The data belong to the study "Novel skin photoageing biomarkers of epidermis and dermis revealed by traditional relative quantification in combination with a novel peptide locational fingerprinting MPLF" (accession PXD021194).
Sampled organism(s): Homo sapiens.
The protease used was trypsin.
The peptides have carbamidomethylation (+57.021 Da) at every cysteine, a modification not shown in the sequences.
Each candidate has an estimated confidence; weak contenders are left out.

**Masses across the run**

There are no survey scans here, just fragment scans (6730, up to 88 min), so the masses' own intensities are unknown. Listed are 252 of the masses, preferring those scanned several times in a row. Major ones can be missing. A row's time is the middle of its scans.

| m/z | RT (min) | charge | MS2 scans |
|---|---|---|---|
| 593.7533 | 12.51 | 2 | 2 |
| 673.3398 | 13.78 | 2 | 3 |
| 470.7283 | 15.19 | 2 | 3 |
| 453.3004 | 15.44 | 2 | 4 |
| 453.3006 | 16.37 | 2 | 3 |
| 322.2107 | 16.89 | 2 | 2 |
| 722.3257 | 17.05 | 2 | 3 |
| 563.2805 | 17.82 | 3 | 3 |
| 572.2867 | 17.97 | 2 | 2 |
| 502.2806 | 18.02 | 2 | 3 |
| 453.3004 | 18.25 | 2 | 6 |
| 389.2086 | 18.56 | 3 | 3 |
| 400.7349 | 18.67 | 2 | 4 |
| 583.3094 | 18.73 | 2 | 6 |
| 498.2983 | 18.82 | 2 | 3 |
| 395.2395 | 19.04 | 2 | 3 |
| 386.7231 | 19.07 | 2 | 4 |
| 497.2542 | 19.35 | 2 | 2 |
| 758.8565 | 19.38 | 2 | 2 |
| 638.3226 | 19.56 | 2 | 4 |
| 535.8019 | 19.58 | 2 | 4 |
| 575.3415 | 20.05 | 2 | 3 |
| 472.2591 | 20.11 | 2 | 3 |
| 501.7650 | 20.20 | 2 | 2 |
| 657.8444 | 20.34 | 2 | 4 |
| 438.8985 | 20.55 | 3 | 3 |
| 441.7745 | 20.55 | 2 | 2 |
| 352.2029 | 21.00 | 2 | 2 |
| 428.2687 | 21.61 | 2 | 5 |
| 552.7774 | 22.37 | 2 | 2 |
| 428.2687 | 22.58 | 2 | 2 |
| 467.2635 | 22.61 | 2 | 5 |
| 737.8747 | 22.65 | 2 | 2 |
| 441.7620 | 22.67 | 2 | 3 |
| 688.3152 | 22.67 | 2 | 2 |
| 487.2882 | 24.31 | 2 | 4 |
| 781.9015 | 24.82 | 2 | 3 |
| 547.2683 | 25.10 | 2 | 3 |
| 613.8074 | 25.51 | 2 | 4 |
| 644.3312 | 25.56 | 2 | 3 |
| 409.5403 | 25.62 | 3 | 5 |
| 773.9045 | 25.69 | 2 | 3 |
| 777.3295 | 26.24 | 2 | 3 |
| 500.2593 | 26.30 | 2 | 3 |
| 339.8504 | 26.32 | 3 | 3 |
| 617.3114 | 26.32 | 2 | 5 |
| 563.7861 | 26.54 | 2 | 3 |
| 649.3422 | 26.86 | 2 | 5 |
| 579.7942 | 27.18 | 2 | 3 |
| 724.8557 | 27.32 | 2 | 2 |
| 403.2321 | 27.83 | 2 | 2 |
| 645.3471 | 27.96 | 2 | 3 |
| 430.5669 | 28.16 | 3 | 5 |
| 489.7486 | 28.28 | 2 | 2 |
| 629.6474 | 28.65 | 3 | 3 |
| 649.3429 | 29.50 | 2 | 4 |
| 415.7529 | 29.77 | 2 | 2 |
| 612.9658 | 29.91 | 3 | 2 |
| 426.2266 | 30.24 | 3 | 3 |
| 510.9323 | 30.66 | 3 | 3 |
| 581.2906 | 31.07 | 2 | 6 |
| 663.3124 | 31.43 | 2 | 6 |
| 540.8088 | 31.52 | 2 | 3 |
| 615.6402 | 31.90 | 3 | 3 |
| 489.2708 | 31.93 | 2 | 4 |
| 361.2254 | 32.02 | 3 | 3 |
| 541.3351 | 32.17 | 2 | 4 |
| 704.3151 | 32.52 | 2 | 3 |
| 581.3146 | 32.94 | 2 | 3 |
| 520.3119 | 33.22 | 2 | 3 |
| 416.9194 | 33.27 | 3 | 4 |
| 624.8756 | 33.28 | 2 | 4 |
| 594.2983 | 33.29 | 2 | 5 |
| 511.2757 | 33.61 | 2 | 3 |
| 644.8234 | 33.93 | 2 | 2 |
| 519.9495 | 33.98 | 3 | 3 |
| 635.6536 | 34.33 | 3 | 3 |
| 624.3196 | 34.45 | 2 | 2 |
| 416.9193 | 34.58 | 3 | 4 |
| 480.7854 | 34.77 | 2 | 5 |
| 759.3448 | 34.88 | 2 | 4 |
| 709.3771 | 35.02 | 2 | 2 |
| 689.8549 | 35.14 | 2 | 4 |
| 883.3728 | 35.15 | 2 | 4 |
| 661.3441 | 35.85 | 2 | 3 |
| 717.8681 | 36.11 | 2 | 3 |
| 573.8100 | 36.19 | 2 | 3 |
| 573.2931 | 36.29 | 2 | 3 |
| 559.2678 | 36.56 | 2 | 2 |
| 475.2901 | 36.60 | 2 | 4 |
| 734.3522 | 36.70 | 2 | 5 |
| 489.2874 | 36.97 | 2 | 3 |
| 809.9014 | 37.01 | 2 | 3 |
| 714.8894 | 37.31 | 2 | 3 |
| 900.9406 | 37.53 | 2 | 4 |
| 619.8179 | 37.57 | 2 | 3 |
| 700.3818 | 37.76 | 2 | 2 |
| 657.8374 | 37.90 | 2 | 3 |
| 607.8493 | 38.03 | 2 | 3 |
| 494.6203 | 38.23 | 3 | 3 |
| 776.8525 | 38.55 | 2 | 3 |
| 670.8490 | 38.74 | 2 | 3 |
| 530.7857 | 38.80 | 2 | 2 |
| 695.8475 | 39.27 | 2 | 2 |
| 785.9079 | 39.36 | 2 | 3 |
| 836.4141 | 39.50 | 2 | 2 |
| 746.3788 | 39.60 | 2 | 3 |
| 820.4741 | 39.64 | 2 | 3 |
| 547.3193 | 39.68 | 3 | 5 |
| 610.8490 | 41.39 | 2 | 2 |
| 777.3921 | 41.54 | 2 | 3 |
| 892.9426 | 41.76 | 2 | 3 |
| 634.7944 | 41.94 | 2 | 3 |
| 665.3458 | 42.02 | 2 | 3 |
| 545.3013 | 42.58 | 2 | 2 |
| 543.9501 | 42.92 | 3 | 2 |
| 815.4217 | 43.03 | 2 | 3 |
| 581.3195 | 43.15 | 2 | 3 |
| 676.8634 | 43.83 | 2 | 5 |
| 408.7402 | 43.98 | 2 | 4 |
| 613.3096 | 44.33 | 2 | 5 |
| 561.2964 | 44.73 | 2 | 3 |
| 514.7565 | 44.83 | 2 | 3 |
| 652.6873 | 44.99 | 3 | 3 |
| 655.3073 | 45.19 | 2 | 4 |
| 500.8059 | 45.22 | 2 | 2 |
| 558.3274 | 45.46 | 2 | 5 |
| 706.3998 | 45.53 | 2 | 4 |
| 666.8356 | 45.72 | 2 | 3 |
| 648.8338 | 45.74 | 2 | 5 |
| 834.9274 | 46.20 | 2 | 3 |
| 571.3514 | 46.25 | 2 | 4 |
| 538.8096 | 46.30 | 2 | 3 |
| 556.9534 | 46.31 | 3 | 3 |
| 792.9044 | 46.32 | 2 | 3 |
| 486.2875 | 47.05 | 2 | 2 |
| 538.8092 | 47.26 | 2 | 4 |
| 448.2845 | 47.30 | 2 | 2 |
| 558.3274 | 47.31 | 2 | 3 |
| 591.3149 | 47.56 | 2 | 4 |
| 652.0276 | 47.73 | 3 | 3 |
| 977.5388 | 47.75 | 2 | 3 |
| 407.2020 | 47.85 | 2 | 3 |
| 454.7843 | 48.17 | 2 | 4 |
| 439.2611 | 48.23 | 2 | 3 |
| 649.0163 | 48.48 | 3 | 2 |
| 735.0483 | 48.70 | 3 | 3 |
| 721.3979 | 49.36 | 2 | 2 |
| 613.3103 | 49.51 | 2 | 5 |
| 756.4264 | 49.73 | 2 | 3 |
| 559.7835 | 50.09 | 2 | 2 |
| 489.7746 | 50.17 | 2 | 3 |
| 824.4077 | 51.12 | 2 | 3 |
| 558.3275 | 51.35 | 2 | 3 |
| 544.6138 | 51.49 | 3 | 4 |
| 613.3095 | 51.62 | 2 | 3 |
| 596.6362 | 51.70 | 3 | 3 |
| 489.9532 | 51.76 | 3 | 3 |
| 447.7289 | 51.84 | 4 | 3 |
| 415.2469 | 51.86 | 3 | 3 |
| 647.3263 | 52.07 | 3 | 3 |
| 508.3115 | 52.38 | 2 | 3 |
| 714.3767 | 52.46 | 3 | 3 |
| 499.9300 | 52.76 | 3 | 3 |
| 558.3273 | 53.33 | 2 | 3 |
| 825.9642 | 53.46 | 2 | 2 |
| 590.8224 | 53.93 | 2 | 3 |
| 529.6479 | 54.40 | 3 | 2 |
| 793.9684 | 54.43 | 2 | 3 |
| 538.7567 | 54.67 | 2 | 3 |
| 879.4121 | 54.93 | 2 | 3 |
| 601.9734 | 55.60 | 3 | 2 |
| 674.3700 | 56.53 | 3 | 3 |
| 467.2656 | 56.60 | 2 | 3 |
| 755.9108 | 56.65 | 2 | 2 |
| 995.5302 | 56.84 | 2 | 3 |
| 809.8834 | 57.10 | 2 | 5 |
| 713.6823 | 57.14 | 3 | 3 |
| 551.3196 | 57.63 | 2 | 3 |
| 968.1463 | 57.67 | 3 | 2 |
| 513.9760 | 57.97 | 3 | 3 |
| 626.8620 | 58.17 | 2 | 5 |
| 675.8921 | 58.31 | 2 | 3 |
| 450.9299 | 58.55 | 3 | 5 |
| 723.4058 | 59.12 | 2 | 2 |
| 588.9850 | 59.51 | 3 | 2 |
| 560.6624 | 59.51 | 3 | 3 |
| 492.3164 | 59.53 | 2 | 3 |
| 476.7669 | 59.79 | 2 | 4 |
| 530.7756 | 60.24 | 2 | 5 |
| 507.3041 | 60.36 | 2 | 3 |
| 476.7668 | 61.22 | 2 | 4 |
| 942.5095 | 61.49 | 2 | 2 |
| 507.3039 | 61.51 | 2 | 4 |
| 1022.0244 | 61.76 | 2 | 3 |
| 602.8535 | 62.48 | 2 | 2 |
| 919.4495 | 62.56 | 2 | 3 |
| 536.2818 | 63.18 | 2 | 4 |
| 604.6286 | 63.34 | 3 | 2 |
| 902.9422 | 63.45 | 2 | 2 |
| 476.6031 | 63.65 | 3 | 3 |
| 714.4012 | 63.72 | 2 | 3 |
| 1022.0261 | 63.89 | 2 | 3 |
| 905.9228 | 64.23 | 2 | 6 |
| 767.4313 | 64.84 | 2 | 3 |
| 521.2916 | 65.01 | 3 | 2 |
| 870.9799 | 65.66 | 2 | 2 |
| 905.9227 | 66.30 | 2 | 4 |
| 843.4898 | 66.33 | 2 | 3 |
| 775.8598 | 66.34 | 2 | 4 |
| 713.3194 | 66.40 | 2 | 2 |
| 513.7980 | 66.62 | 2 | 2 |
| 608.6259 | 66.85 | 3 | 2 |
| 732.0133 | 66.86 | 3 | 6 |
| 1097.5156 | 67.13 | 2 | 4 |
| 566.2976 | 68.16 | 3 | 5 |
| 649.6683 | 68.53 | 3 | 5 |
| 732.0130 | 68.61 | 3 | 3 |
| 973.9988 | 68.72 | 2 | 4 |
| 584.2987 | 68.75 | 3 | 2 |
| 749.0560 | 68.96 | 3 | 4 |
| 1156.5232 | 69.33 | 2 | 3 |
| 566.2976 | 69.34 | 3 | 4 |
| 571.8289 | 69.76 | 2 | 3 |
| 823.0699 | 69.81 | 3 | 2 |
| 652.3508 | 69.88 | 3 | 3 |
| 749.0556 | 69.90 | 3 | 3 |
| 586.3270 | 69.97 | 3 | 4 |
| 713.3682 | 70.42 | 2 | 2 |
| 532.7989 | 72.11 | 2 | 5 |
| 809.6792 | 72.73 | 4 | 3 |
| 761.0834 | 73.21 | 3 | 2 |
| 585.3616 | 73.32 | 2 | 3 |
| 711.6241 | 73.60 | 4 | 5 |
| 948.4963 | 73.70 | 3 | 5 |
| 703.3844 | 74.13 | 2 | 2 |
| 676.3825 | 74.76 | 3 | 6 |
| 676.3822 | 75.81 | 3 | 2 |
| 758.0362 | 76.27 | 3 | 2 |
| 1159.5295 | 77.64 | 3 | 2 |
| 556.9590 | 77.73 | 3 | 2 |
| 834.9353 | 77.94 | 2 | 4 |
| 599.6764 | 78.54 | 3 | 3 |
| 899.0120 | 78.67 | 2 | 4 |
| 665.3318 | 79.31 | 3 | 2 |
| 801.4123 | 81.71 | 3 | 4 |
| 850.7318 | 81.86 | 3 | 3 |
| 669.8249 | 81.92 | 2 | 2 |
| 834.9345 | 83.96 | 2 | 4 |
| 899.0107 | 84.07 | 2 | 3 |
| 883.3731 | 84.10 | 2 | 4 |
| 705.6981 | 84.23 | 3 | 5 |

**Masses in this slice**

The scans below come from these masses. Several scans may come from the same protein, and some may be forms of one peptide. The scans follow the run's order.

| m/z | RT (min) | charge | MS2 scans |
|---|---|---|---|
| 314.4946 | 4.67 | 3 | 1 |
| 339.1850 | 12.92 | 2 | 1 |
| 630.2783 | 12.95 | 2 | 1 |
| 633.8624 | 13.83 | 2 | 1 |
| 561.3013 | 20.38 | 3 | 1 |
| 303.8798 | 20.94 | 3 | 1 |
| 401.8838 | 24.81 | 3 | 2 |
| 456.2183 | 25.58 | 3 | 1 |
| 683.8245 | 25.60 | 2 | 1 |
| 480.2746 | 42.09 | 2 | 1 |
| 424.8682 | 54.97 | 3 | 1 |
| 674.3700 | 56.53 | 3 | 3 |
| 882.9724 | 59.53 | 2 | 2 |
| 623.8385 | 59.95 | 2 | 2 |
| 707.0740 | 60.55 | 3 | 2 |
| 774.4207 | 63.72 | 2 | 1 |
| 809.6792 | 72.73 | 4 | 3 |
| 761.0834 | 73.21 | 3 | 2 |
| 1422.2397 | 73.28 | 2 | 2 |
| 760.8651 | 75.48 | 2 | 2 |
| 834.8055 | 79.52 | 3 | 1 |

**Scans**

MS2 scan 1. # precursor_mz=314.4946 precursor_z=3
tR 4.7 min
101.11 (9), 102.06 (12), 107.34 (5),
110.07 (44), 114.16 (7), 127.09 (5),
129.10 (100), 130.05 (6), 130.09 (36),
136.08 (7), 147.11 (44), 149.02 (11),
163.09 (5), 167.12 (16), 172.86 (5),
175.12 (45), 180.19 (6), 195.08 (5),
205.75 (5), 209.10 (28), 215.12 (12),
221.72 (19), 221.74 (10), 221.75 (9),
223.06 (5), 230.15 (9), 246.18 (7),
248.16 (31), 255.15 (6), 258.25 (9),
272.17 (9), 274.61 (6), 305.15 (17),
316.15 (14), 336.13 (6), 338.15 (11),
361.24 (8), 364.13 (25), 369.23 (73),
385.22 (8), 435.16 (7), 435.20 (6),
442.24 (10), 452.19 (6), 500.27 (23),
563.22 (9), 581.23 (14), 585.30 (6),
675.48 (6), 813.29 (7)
Suggested sequence: AHENEITK (very high)
Peak annotations:
ion	m/z
y1	147.11
y2	248.16
y3	361.24
b2	209.10
b3	338.15
b4	452.19
b5	581.23
y1-H2O	129.10
y1-NH3	130.09
y2-H2O	230.15
b4-NH3	435.16
b5-H2O	563.22
imm. K	101.11
imm. E	102.06
imm. H	110.07

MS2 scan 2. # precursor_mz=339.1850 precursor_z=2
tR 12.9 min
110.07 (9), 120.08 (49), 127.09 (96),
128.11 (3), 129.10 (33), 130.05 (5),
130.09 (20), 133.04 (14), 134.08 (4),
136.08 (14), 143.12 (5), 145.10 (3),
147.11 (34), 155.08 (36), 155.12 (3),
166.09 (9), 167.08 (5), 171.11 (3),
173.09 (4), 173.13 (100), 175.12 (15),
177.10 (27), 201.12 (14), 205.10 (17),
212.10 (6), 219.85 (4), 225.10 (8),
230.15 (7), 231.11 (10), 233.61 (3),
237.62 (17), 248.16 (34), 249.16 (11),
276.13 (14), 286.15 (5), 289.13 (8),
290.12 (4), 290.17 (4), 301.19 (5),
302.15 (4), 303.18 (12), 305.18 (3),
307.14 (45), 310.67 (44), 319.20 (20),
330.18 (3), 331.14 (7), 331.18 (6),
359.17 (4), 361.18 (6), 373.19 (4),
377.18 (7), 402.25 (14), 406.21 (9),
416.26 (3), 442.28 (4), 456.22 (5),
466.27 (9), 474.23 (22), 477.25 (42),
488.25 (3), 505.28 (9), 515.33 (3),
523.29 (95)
Suggested sequence: GPGFATK (very high)
Peak annotations:
ion	m/z
y1	147.11
y2	248.16
y3	319.20
y4	466.27
y5	523.29
y6++	310.67
b2	155.08
b3	212.10
b4	359.17
y1-H2O	129.10
y1-NH3	130.09
y2-H2O	230.15
y3-H2O	301.19
y5-H2O	505.28
a2	127.09
a4	331.18
prec-H2O++	330.18
int. AT-CO	145.10
int. AT	173.09
int. GF-CO	177.10
int. GF	205.10
int. GFA	276.13
int. PGF	302.15
int. PGFA	373.19
int. GFAT	377.18
imm. F	120.08

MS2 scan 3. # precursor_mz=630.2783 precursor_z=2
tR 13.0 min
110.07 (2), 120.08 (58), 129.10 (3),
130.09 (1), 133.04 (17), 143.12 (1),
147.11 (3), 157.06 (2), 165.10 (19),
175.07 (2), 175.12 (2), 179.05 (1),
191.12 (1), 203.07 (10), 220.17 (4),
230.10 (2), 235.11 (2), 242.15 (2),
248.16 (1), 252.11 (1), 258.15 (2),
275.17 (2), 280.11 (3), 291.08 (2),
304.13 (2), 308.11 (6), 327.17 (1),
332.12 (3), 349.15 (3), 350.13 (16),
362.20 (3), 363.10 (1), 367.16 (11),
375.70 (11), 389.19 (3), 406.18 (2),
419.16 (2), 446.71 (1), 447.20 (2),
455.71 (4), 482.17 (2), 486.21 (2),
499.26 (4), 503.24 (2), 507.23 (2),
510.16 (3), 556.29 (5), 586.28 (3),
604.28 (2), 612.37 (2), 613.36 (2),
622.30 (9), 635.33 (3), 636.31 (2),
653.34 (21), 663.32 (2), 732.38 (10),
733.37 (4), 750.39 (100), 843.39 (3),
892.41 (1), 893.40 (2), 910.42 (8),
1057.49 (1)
Suggested sequence: DFSCVNSFQR (low)
Peak annotations:
ion	m/z
y1	175.12
y6	750.39
y6++	375.70
y7	910.42
y7++	455.71
b3	350.13
b4	510.16
y6-H2O	732.38
y7-H2O	892.41
y7-NH3	893.40
y7-H2O++	446.71
y7-NH3++	447.20
b3-H2O	332.12
a2	235.11
a4	482.17
int. NSF	349.15
imm. F	120.08
imm. C(cam)	133.04

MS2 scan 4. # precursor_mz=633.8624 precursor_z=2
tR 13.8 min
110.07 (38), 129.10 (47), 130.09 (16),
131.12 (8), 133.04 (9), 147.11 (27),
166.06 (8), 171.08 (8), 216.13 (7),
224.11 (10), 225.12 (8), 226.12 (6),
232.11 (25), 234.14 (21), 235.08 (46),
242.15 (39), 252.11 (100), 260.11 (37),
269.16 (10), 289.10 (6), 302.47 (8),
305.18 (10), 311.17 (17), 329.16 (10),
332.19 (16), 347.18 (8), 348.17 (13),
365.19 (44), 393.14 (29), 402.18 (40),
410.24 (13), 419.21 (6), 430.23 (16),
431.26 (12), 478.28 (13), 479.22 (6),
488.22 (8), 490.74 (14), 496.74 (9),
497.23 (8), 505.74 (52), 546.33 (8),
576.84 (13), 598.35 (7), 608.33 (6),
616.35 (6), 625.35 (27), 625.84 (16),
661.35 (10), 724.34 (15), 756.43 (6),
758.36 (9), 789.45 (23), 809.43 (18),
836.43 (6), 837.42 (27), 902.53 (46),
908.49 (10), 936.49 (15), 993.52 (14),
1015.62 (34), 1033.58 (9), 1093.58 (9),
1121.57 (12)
Suggested sequence: NHIIKDQLASK (very high)
Peak annotations:
ion	m/z
y1	147.11
y2	234.14
y3	305.18
y5	546.33
y6	661.35
y7	789.45
y8	902.53
y9	1015.62
y10++	576.84
b2	252.11
b3	365.19
b4	478.28
b9	1033.58
y1-H2O	129.10
y1-NH3	130.09
y2-H2O	216.13
b2-NH3	235.08
b3-H2O	347.18
b3-NH3	348.17
a2	224.11
prec-NH3++	625.35
int. QL	242.15
imm. H	110.07

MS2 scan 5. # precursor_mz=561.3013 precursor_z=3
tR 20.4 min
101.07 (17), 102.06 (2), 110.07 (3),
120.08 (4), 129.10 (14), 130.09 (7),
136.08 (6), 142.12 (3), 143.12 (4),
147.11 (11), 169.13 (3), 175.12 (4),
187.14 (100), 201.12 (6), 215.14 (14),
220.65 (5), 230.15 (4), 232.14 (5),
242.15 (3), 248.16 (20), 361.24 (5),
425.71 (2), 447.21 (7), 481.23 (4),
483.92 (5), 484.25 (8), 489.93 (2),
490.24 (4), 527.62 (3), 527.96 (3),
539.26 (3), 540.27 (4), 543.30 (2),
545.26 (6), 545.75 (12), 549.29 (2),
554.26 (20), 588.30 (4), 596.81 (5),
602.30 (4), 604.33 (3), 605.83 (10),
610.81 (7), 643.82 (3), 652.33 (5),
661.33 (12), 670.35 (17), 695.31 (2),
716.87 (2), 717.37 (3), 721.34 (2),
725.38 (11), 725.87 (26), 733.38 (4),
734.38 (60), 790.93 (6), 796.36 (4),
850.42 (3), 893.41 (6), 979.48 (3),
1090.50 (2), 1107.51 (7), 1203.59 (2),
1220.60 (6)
Against scan 1, this peptide measures about 740.42 Da heavier. Recurring here: scan 1's y1, y2 and y3.
Suggested sequence: TLQELRAHENEITK (very high)
Peak annotations:
ion	m/z
y1	147.11
y2	248.16
y3	361.24
y5	604.33
y6	733.38
y9++	549.29
y10++	605.83
y11++	670.35
y12++	734.38
y12+++	489.93
y13++	790.93
y13+++	527.62
b2	215.14
b10++	596.81
b11++	661.33
y1-H2O	129.10
y1-NH3	130.09
y2-H2O	230.15
y12-H2O++	725.38
y12-NH3++	725.87
b10-NH3++	588.30
b11-H2O++	652.33
a2	187.14
int. LQ	242.15
imm. Q	101.07
imm. E	102.06
imm. H	110.07
y13+++ iso1	527.96

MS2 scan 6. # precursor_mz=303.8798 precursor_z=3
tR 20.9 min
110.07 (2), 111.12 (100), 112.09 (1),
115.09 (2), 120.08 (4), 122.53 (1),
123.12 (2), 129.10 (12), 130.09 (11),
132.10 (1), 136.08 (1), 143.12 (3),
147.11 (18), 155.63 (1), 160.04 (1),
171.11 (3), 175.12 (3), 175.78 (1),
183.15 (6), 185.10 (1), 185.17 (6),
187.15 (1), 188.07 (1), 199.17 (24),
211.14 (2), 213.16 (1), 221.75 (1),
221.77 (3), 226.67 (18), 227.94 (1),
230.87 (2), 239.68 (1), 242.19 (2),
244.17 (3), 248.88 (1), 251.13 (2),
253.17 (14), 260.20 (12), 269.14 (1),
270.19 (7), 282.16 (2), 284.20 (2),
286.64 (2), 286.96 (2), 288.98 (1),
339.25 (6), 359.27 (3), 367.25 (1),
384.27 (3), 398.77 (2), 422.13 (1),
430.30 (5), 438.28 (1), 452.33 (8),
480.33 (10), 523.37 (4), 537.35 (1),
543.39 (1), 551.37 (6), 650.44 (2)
Suggested sequence: LRPIAVIK (very high)
Peak annotations:
ion	m/z
y1	147.11
y2	260.20
y3	359.27
y4	430.30
y5	543.39
y7++	398.77
b2	270.19
b3	367.25
b4	480.33
b5	551.37
b6	650.44
y1-H2O	129.10
y1-NH3	130.09
y2-H2O	242.19
b2-NH3	253.17
b3-H2O++	175.12
a3	339.25
a4	452.33
a5	523.37
int. IAV	284.20
int. RPIA	438.28
imm. R-NH3	112.09

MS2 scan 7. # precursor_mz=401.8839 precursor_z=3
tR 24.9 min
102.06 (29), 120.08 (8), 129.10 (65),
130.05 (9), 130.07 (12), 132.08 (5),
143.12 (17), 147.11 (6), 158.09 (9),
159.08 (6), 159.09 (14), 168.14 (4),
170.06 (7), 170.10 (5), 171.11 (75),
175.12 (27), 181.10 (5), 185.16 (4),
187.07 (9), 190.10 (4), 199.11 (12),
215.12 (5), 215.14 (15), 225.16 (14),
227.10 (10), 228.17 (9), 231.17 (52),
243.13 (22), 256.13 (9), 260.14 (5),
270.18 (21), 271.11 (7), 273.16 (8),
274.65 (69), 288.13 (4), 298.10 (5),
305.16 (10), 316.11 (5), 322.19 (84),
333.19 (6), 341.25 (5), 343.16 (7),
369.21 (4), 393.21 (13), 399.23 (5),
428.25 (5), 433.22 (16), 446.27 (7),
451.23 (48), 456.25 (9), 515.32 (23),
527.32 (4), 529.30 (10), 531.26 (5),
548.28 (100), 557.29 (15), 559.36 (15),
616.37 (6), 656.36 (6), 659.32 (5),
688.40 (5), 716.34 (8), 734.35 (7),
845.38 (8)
Suggested sequence: VKIEGEPEFR (very high)
Peak annotations:
ion	m/z
y1	175.12
y2	322.19
y3	451.23
y4	548.28
y4++	274.65
y6	734.35
b2	228.17
b3	341.25
b5	527.32
b6	656.36
y1-NH3	158.09
y2-NH3	305.16
y3-H2O	433.22
y4-NH3	531.26
y5-H2O	659.32
y6-H2O	716.34
y7-H2O	845.38
int. EG-CO	159.08
int. EG	187.07
int. EP-CO	199.11
int. IE-CO	215.14
int. EP	227.10
int. IE	243.13
int. EGE-H2O	298.10
int. EGE	316.11
int. KIEG	428.25
imm. E	102.06
imm. F	120.08

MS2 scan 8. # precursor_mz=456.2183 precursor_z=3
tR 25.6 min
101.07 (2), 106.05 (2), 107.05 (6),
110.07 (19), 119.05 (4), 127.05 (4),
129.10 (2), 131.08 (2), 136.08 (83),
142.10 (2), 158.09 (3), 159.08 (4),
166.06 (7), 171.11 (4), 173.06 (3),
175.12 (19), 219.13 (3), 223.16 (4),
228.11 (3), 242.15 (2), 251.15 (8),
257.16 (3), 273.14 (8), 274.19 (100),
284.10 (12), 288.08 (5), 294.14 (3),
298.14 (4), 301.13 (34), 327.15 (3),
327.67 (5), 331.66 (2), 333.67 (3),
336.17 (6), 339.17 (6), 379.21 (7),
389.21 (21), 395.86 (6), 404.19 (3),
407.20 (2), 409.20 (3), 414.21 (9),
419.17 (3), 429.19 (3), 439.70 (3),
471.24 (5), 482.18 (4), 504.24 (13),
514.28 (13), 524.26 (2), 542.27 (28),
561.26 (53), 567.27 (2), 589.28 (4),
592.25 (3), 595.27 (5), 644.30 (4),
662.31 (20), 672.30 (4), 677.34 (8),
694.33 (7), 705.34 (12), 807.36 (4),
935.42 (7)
Suggested sequence: YHLGAYTGDDVR (very high)
Peak annotations:
ion	m/z
y1	175.12
y2	274.19
y3	389.21
y4	504.24
y5	561.26
y6	662.31
y6++	331.66
b2	301.13
b3	414.21
b4	471.24
b5	542.27
b6	705.34
y1-NH3	158.09
y2-NH3	257.16
y6-H2O	644.30
y7-H2O	807.36
y7-H2O++	404.19
y8-H2O++	439.70
y9-H2O	935.42
b5-H2O	524.26
a2	273.14
a5	514.28
a6	677.34
int. TG-CO	131.08
int. TG	159.08
int. LG	171.11
int. GD	173.06
int. HL-CO	223.16
int. LGA	242.15
int. HL	251.15
int. GDD	288.08
int. HLGA	379.21
imm. H	110.07
imm. Y	136.08

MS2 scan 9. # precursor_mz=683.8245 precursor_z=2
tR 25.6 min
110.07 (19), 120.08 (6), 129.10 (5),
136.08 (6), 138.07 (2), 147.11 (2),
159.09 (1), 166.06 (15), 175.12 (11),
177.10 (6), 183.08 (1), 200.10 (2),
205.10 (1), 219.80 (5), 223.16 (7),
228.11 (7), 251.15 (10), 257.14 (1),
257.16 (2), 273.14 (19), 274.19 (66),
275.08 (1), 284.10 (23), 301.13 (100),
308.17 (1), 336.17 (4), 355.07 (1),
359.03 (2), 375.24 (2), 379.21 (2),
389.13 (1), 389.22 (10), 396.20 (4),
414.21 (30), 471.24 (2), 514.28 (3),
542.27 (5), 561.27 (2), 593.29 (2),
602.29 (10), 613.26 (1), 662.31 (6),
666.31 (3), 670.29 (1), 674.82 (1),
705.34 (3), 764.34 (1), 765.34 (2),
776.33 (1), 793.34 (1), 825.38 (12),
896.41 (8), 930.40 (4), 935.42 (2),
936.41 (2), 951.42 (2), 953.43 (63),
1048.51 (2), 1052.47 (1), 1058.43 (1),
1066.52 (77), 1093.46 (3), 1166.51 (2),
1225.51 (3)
The same neutral mass as scan 8, in a different charge state and at about the same time. The peaks in common include that scan's b4, b5, b6, y1, y2, y3, y5 and y6.
Suggested sequence: YHLGAYTGDDVR (very high)
Peak annotations:
ion	m/z
y1	175.12
y2	274.19
y3	389.22
y5	561.27
y6	662.31
y7	825.38
y8	896.41
y9	953.43
y10	1066.52
y11++	602.29
b2	301.13
b3	414.21
b4	471.24
b5	542.27
b6	705.34
b10	1093.46
y2-NH3	257.16
y9-H2O	935.42
y9-NH3	936.41
y10-H2O	1048.51
y11-H2O++	593.29
b3-H2O	396.20
a2	273.14
a5	514.28
prec-H2O++	674.82
int. HL-CO	223.16
int. HL	251.15
int. HLG	308.17
int. HLGA	379.21
int. TGDD	389.13
imm. H	110.07
imm. Y	136.08

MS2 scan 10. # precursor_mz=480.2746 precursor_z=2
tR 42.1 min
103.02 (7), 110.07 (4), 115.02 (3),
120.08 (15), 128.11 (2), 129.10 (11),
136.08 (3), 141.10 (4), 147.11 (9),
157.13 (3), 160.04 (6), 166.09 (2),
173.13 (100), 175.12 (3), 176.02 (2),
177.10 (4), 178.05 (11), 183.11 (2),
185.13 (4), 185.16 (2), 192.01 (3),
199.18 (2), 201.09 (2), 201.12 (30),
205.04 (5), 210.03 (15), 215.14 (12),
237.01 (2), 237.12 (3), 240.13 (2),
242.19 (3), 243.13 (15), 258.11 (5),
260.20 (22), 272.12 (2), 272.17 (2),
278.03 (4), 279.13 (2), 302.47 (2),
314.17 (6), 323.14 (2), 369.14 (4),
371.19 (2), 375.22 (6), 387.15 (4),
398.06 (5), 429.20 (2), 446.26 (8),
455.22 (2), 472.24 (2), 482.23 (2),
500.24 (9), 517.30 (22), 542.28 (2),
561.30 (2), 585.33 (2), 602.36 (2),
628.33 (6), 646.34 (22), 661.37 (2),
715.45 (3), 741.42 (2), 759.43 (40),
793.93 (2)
Suggested sequence: SLLEAADLK (very high)
Peak annotations:
ion	m/z
y1	147.11
y2	260.20
y3	375.22
y4	446.26
y5	517.30
y6	646.34
y7	759.43
b2	201.12
b6	585.33
y1-H2O	129.10
y2-H2O	242.19
y6-H2O	628.33
y7-H2O	741.42
b2-H2O	183.11
a2	173.13
int. EA	201.09
int. LE-CO	215.14
int. LE	243.13
int. AAD	258.11
int. EAA	272.12
int. LEA	314.17
int. AADL	371.19
int. EAAD	387.15

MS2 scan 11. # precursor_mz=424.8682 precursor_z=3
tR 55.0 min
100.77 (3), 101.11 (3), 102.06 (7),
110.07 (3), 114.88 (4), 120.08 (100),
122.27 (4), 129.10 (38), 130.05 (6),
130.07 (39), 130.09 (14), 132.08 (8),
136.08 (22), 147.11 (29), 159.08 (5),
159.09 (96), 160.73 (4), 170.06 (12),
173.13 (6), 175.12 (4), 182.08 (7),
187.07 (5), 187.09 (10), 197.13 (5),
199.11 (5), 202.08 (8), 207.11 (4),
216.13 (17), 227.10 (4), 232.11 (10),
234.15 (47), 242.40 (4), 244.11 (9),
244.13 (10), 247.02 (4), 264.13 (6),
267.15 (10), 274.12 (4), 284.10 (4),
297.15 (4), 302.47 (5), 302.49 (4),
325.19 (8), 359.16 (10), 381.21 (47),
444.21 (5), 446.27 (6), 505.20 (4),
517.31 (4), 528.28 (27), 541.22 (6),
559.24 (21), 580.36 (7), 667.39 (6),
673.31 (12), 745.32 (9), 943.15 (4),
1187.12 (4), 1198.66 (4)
Suggested sequence: KDAEDWFFSK (very high)
Peak annotations:
ion	m/z
y1	147.11
y2	234.15
y3	381.21
y4	528.28
b2	244.13
b4	444.21
b5	559.24
b6	745.32
y1-H2O	129.10
y1-NH3	130.09
b2-NH3	227.10
b3-H2O	297.15
b5-H2O	541.22
a1	101.11
a2	216.13
int. DA-CO	159.08
int. DA	187.07
imm. E	102.06
imm. F	120.08
imm. W	159.09

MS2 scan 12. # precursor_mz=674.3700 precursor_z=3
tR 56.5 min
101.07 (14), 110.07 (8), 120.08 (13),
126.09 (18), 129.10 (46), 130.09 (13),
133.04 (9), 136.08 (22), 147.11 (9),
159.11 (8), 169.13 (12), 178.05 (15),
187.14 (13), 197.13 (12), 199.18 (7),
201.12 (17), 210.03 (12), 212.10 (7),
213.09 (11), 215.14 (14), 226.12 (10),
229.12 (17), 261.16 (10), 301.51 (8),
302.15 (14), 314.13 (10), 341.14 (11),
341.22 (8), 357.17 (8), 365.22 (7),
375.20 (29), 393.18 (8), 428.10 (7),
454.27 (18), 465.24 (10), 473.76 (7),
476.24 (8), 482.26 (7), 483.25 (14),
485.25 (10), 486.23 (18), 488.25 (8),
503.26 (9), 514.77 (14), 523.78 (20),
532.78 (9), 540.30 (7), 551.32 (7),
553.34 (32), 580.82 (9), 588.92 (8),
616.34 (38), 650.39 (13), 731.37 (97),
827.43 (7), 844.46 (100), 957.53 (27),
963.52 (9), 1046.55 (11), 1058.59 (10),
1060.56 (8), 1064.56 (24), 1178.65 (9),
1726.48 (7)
Suggested sequence: VPKDLPPDTTLLDLQNNK (very high)
Peak annotations:
ion	m/z
y1	147.11
y2	261.16
y3	375.20
y4	503.26
y5	616.34
y6	731.37
y7	844.46
y8	957.53
y9	1058.59
b2	197.13
b5	553.34
b6	650.39
b9	963.52
b9++	482.26
b10	1064.56
b10++	532.78
y1-H2O	129.10
y1-NH3	130.09
y4-H2O	485.25
y4-NH3	486.23
y7-NH3	827.43
b7-H2O++	365.22
b10-H2O	1046.55
b10-H2O++	523.78
b11-NH3++	580.82
a2	169.13
int. TL-CO	187.14
int. DL-CO	201.12
int. PD	213.09
int. TL	215.14
int. DL	229.12
int. PDT	314.13
int. DLQ	357.17
int. PKDL	454.27
int. PKDLP	551.32
imm. Q	101.07

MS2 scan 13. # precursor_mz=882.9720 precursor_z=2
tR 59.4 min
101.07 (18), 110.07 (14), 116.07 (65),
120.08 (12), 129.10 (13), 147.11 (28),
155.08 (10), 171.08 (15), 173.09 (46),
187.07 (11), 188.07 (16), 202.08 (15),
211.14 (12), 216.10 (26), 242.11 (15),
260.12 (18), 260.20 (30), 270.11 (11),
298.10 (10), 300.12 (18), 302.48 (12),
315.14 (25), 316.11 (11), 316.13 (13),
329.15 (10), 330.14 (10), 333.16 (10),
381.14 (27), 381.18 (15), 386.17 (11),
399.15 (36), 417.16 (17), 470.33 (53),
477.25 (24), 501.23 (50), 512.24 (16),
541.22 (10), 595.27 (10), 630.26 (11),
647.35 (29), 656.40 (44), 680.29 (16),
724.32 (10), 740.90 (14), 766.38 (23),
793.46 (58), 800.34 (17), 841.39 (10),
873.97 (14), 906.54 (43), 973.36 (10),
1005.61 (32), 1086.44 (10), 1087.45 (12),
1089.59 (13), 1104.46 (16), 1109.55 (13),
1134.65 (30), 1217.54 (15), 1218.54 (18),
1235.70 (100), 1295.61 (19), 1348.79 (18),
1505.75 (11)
Suggested sequence: EGETITEVIHGEPIIK (very high)
Peak annotations:
ion	m/z
y1	147.11
y2	260.20
y4	470.33
y6	656.40
y7	793.46
y8	906.54
y9	1005.61
y10	1134.65
y11	1235.70
y12	1348.79
b2	187.07
b3	316.11
b4	417.16
b10	1109.55
b12	1295.61
b14	1505.75
y1-H2O	129.10
b3-H2O	298.10
b4-H2O	399.15
b5-H2O	512.24
b8-H2O	841.39
prec-H2O++	873.97
int. PI	211.14
imm. H	110.07

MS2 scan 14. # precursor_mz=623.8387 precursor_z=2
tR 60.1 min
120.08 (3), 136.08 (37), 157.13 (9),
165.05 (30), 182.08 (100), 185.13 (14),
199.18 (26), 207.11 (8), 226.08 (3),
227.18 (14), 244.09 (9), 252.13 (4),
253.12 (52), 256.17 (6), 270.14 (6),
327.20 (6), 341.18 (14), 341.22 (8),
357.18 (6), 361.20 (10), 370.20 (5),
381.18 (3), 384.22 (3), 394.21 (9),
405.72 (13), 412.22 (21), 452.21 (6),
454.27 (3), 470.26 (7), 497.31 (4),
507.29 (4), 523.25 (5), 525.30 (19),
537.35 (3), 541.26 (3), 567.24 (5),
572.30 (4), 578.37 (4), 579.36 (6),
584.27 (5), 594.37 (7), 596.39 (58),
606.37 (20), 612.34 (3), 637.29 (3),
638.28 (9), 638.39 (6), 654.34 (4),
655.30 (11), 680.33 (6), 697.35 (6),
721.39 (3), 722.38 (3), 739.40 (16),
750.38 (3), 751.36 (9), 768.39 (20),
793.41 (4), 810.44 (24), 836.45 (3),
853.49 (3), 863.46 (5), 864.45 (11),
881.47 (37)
Suggested sequence: LQAGEIVEM(+15.99)IK (low)
Peak annotations:
ion	m/z
b4	370.20
b6	612.34

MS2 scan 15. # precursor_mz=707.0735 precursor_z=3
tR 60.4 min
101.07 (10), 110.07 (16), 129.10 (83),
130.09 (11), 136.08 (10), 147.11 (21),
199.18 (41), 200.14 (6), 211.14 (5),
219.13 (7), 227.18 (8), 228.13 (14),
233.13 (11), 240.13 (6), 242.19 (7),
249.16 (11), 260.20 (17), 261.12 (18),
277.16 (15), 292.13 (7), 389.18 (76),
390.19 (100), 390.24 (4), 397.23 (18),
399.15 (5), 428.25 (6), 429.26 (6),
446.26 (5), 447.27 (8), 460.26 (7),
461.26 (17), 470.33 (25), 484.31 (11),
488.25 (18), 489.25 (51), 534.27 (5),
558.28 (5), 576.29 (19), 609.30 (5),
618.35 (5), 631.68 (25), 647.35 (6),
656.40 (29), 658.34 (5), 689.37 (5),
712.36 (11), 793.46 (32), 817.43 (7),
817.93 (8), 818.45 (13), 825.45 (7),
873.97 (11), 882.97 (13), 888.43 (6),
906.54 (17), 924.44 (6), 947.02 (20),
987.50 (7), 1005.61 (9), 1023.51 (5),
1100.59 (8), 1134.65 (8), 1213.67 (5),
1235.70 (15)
Against scan 13, the neutral mass is about 354.27 Da heavier. Shared peaks include that scan's y2, y4, y6, y7, y8, y9, y10 and y11.
Suggested sequence: LIKEGETITEVIHGEPIIK (very high)
Peak annotations:
ion	m/z
y1	147.11
y2	260.20
y4	470.33
y6	656.40
y7	793.46
y7++	397.23
y8	906.54
y9	1005.61
y10	1134.65
y11	1235.70
y11++	618.35
y15++	818.45
y16++	882.97
y17++	947.02
y17+++	631.68
b2	227.18
b4	484.31
b11	1213.67
b15++	825.45
b16++	873.97
y1-H2O	129.10
y1-NH3	130.09
y2-H2O	242.19
a2	199.18
int. IKEG	428.25
imm. H	110.07

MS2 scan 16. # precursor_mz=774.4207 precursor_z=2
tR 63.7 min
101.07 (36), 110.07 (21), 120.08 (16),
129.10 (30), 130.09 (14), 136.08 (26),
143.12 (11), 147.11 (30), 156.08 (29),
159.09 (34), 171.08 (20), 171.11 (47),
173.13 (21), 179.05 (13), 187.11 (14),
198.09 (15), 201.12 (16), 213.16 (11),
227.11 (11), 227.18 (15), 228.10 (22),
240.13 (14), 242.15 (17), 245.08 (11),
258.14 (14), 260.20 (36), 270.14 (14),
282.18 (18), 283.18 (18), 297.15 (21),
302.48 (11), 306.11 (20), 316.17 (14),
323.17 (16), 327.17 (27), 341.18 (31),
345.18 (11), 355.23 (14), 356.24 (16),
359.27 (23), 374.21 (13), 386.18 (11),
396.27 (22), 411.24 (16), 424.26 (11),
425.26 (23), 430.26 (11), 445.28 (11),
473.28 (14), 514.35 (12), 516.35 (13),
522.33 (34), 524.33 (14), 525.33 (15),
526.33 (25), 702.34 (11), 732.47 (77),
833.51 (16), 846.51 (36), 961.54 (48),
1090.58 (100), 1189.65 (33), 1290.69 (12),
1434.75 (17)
Suggested sequence: IGSTVEDNPLYVLK (very high)
Peak annotations:
ion	m/z
y1	147.11
y2	260.20
y3	359.27
y4	522.33
y6	732.47
y7	846.51
y8	961.54
y9	1090.58
y10	1189.65
y11	1290.69
y13	1434.75
b2	171.11
b3	258.14
y1-H2O	129.10
y1-NH3	130.09
b3-H2O	240.13
b4-H2O	341.18
a2	143.12
int. TV-CO	173.13
int. TV	201.12
int. VL	213.16
int. ED	245.08
int. GSTV	345.18
int. PLY	374.21
int. PLYV	473.28
imm. Y	136.08

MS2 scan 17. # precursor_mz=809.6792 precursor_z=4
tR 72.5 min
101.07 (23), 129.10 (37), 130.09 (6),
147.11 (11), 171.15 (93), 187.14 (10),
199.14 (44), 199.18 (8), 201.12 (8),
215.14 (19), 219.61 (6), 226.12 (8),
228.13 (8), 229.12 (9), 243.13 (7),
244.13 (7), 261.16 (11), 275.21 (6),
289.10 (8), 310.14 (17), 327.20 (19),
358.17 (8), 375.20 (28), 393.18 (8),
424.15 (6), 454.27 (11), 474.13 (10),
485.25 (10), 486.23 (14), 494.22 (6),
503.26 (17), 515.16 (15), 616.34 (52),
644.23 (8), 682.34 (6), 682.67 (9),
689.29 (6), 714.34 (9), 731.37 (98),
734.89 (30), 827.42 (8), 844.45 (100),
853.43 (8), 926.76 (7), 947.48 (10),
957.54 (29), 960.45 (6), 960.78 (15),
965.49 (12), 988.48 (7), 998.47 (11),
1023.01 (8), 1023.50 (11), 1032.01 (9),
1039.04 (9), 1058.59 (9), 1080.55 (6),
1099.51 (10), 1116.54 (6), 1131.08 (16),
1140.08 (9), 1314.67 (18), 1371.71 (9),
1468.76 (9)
Against scan 12, the neutral mass is about 1214.60 Da heavier. Shared peaks include scan 12's y2, y3, y4, y5, y6, y7, y8 and y9. Shifted by that mass, divided by the ion's charge: that scan's b10++ to 1140.08 (b21++ here).
Suggested sequence: VVQCSDLGLDKVPKDLPPDTTLLDLQNNK (very high)
Peak annotations:
ion	m/z
y1	147.11
y2	261.16
y3	375.20
y4	503.26
y5	616.34
y6	731.37
y7	844.45
y8	957.54
y9	1058.59
y12	1371.71
y13	1468.76
y13++	734.89
b2	199.14
b3	327.20
b6	689.29
b12	1314.67
b19++	1039.04
b21++	1140.08
y1-H2O	129.10
y1-NH3	130.09
y2-NH3	244.13
y3-NH3	358.17
y4-H2O	485.25
y4-NH3	486.23
y6-NH3	714.34
y7-NH3	827.42
b20-H2O++	1080.55
b21-H2O++	1131.08
a2	171.15
int. TL-CO	187.14
int. DL-CO	201.12
int. TL	215.14
int. VQ	228.13
int. DL	229.12
int. QC	289.10
int. PPD	310.14
int. PKDL	454.27
imm. Q	101.07

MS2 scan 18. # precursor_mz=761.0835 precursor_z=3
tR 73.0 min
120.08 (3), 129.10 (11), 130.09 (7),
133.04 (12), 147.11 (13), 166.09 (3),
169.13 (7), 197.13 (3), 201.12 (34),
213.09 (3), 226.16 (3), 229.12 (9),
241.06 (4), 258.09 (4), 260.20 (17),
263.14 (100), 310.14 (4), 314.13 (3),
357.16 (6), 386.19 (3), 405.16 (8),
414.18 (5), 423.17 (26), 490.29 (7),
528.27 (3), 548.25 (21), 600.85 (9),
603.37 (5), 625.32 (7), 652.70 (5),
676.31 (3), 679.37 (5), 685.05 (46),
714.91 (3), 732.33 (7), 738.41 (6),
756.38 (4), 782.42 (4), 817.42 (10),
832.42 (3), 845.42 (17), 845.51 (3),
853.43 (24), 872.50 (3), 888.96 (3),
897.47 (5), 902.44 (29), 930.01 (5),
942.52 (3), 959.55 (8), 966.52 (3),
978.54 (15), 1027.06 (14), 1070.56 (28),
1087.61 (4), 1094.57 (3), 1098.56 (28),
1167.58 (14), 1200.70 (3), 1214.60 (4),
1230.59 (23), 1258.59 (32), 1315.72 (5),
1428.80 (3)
Suggested sequence: DLPPDTTLLDLQNNKITEIK (very high)
Peak annotations:
ion	m/z
y1	147.11
y2	260.20
y4	490.29
y5	603.37
y7	845.51
y8	959.55
y9	1087.61
y10	1200.70
y10++	600.85
y11	1315.72
y12	1428.80
y12++	714.91
y15++	872.50
y16++	930.01
y17++	978.54
y17+++	652.70
y18++	1027.06
y18+++	685.05
b2	229.12
b8	853.43
b9	966.52
y1-H2O	129.10
y1-NH3	130.09
y8-NH3	942.52
a2	201.12
int. PPD	310.14
int. PDT	314.13
int. PDTTL	528.27
int. PPDTTL	625.32

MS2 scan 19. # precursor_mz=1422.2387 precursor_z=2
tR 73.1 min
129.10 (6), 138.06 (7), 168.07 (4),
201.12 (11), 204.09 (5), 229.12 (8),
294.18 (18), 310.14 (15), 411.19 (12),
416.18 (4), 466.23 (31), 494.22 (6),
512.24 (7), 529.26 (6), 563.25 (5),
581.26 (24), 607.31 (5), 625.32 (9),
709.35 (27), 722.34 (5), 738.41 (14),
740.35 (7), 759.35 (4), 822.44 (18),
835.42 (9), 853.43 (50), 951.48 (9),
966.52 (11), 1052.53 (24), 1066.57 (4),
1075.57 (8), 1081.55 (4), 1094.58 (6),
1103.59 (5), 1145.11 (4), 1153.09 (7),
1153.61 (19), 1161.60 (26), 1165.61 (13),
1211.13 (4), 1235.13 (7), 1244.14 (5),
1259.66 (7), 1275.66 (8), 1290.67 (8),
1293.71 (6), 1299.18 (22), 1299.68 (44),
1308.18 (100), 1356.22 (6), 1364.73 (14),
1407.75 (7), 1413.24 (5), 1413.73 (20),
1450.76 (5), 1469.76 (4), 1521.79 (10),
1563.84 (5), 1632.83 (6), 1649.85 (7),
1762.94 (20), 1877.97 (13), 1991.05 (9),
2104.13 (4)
Compared with scan 18, this peptide measures about 562.23 Da heavier. The peaks in common include scan 18's b2, b8 and b9. Shifted by that mass: that scan's y1 to 709.35 (y6 here), y2 to 822.44 (y7 here), y4 to 1052.53 (y9 here), y5 to 1165.61 (y10 here), y7 to 1407.75 (y12 here).
Suggested sequence: DLPPDTTLLDLQNNKITEIKDGDFK (very high)
Peak annotations:
ion	m/z
y2	294.18
y4	466.23
y5	581.26
y6	709.35
y7	822.44
y8	951.48
y9	1052.53
y10	1165.61
y11	1293.71
y12	1407.75
y13	1521.79
y14	1649.85
y15	1762.94
y16	1877.97
y17	1991.05
y18	2104.13
y20++	1153.61
y21++	1211.13
y22++	1259.66
y23++	1308.18
y24++	1364.73
b2	229.12
b7	740.35
b8	853.43
b9	966.52
b10	1081.55
b23++	1275.66
y1-H2O	129.10
y5-H2O	563.25
y14-NH3	1632.83
y19-NH3++	1094.58
y20-NH3++	1145.11
y23-H2O++	1299.18
y23-NH3++	1299.68
y24-NH3++	1356.22
b7-H2O	722.34
b8-H2O	835.42
a2	201.12
prec-H2O++	1413.24
prec-NH3++	1413.73
int. PPD	310.14
int. PPDT	411.19
int. KDGD	416.18
int. PPDTT	512.24
int. PPDTTL	625.32

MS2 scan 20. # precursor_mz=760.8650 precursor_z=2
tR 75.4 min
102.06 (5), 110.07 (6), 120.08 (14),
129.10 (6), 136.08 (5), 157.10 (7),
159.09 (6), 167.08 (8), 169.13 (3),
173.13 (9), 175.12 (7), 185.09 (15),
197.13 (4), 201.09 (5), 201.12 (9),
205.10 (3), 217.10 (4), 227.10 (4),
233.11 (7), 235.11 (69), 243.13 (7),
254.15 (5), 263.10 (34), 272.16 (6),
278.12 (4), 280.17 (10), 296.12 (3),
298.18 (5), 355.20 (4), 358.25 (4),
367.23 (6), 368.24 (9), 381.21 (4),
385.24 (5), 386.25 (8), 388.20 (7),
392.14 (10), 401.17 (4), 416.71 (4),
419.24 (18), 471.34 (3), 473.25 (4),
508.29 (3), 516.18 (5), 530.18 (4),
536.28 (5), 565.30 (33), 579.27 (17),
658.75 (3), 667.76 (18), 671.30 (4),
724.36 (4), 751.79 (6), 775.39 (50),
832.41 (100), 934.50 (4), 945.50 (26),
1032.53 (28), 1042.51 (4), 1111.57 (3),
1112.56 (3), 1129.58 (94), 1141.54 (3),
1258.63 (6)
Suggested sequence: DFEPSLGPVCPFR (very high)
Peak annotations:
ion	m/z
y1	175.12
y3	419.24
y4	579.27
y6	775.39
y6++	388.20
y7	832.41
y7++	416.71
y8	945.50
y8++	473.25
y9	1032.53
y10	1129.58
y10++	565.30
y11	1258.63
b2	263.10
b3	392.14
y10-H2O	1111.57
y10-NH3	1112.56
b6-H2O	671.30
a2	235.11
int. PS-CO	157.10
int. PS-H2O	167.08
int. PV-CO	169.13
int. SL-CO	173.13
int. PS	185.09
int. PV	197.13
int. SL	201.12
int. EP	227.10
int. GPV	254.15
int. PSL-H2O	280.17
int. PSL	298.18
int. PSLG	355.20
int. LGPV	367.23
imm. E	102.06
imm. F	120.08

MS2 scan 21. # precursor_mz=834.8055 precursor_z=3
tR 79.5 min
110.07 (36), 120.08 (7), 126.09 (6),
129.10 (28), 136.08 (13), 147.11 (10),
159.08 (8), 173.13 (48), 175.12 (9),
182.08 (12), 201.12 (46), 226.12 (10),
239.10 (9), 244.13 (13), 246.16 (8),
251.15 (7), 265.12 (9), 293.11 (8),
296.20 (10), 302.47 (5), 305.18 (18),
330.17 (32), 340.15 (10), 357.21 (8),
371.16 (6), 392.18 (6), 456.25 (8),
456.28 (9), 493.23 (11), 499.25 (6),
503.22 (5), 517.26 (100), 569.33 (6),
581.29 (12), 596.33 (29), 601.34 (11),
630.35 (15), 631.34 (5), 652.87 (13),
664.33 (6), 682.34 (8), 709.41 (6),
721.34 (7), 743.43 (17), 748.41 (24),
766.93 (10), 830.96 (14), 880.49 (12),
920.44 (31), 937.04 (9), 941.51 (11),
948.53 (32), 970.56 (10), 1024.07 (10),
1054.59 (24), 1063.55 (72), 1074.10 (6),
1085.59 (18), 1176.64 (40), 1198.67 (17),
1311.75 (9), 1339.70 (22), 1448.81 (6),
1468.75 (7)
Suggested sequence: KDIVTNNGVIHLIDQVLIPDSAK (very high)
Peak annotations:
ion	m/z
y1	147.11
y3	305.18
y5	517.26
y6	630.35
y7	743.43
y9	970.56
y10	1085.59
y11	1198.67
y12	1311.75
y13	1448.81
y19++	1024.07
b2	244.13
b3	357.21
b4	456.28
b9	941.51
b10	1054.59
b11++	596.33
b12++	652.87
b13++	709.41
b14++	766.93
b15++	830.96
b16++	880.49
b17++	937.04
y1-H2O	129.10
y2-NH3	201.12
y5-H2O	499.25
b2-H2O	226.12
int. SA	159.08
int. IH	251.15
int. PDSA	371.16
int. IDQV	456.25
imm. H	110.07

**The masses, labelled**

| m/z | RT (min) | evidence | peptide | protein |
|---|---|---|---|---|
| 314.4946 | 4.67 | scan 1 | AHENEITK | DCN |
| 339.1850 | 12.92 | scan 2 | GPGFATK | FBN1 |
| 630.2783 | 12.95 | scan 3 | DFSCVNSFQR (only a guess) | - |
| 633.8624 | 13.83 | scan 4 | NHIIKDQLASK | TGFBI |
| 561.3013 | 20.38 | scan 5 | TLQELRAHENEITK | DCN |
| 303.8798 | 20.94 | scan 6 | LRPIAVIK | RTCB |
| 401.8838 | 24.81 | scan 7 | VKIEGEPEFR | POSTN |
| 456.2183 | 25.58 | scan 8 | YHLGAYTGDDVR | TPSB2 (or a close relative) |
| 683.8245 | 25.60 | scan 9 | YHLGAYTGDDVR | TPSB2 (or a close relative) |
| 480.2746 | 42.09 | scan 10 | SLLEAADLK | POSTN |
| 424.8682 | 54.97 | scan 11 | KDAEDWFFSK | KRT17 (or a close relative) |
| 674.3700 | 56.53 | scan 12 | VPKDLPPDTTLLDLQNNK | DCN |
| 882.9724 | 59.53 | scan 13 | EGETITEVIHGEPIIK | POSTN |
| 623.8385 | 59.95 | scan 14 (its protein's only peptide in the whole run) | LQAGEIVEM(+15.99)IK (only a guess) | SH3D21, if the peptide is right (rests on one peptide) |
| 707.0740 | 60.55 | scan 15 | LIKEGETITEVIHGEPIIK | POSTN |
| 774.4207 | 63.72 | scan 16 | IGSTVEDNPLYVLK | CPA3 |
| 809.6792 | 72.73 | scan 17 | VVQCSDLGLDKVPKDLPPDTTLLDLQNNK | DCN |
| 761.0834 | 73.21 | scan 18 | DLPPDTTLLDLQNNKITEIK | DCN |
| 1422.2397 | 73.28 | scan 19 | DLPPDTTLLDLQNNKITEIKDGDFK | DCN |
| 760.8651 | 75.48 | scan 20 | DFEPSLGPVCPFR | DCN |
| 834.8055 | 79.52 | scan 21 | KDIVTNNGVIHLIDQVLIPDSAK | POSTN |

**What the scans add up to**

- Scans 1, 5, 12, 17, 18, 19 and 20: 7 peptides of Decorin (DCN, P07585). These scans cover residues 45-57, 64-102 and 151-164 of its 359 residues.
- Scans 7, 10, 13, 15 and 21: 5 peptides of Periostin (POSTN, Q15063). These scans cover residues 349-371, 514-522 and 703-731 of its 836 residues.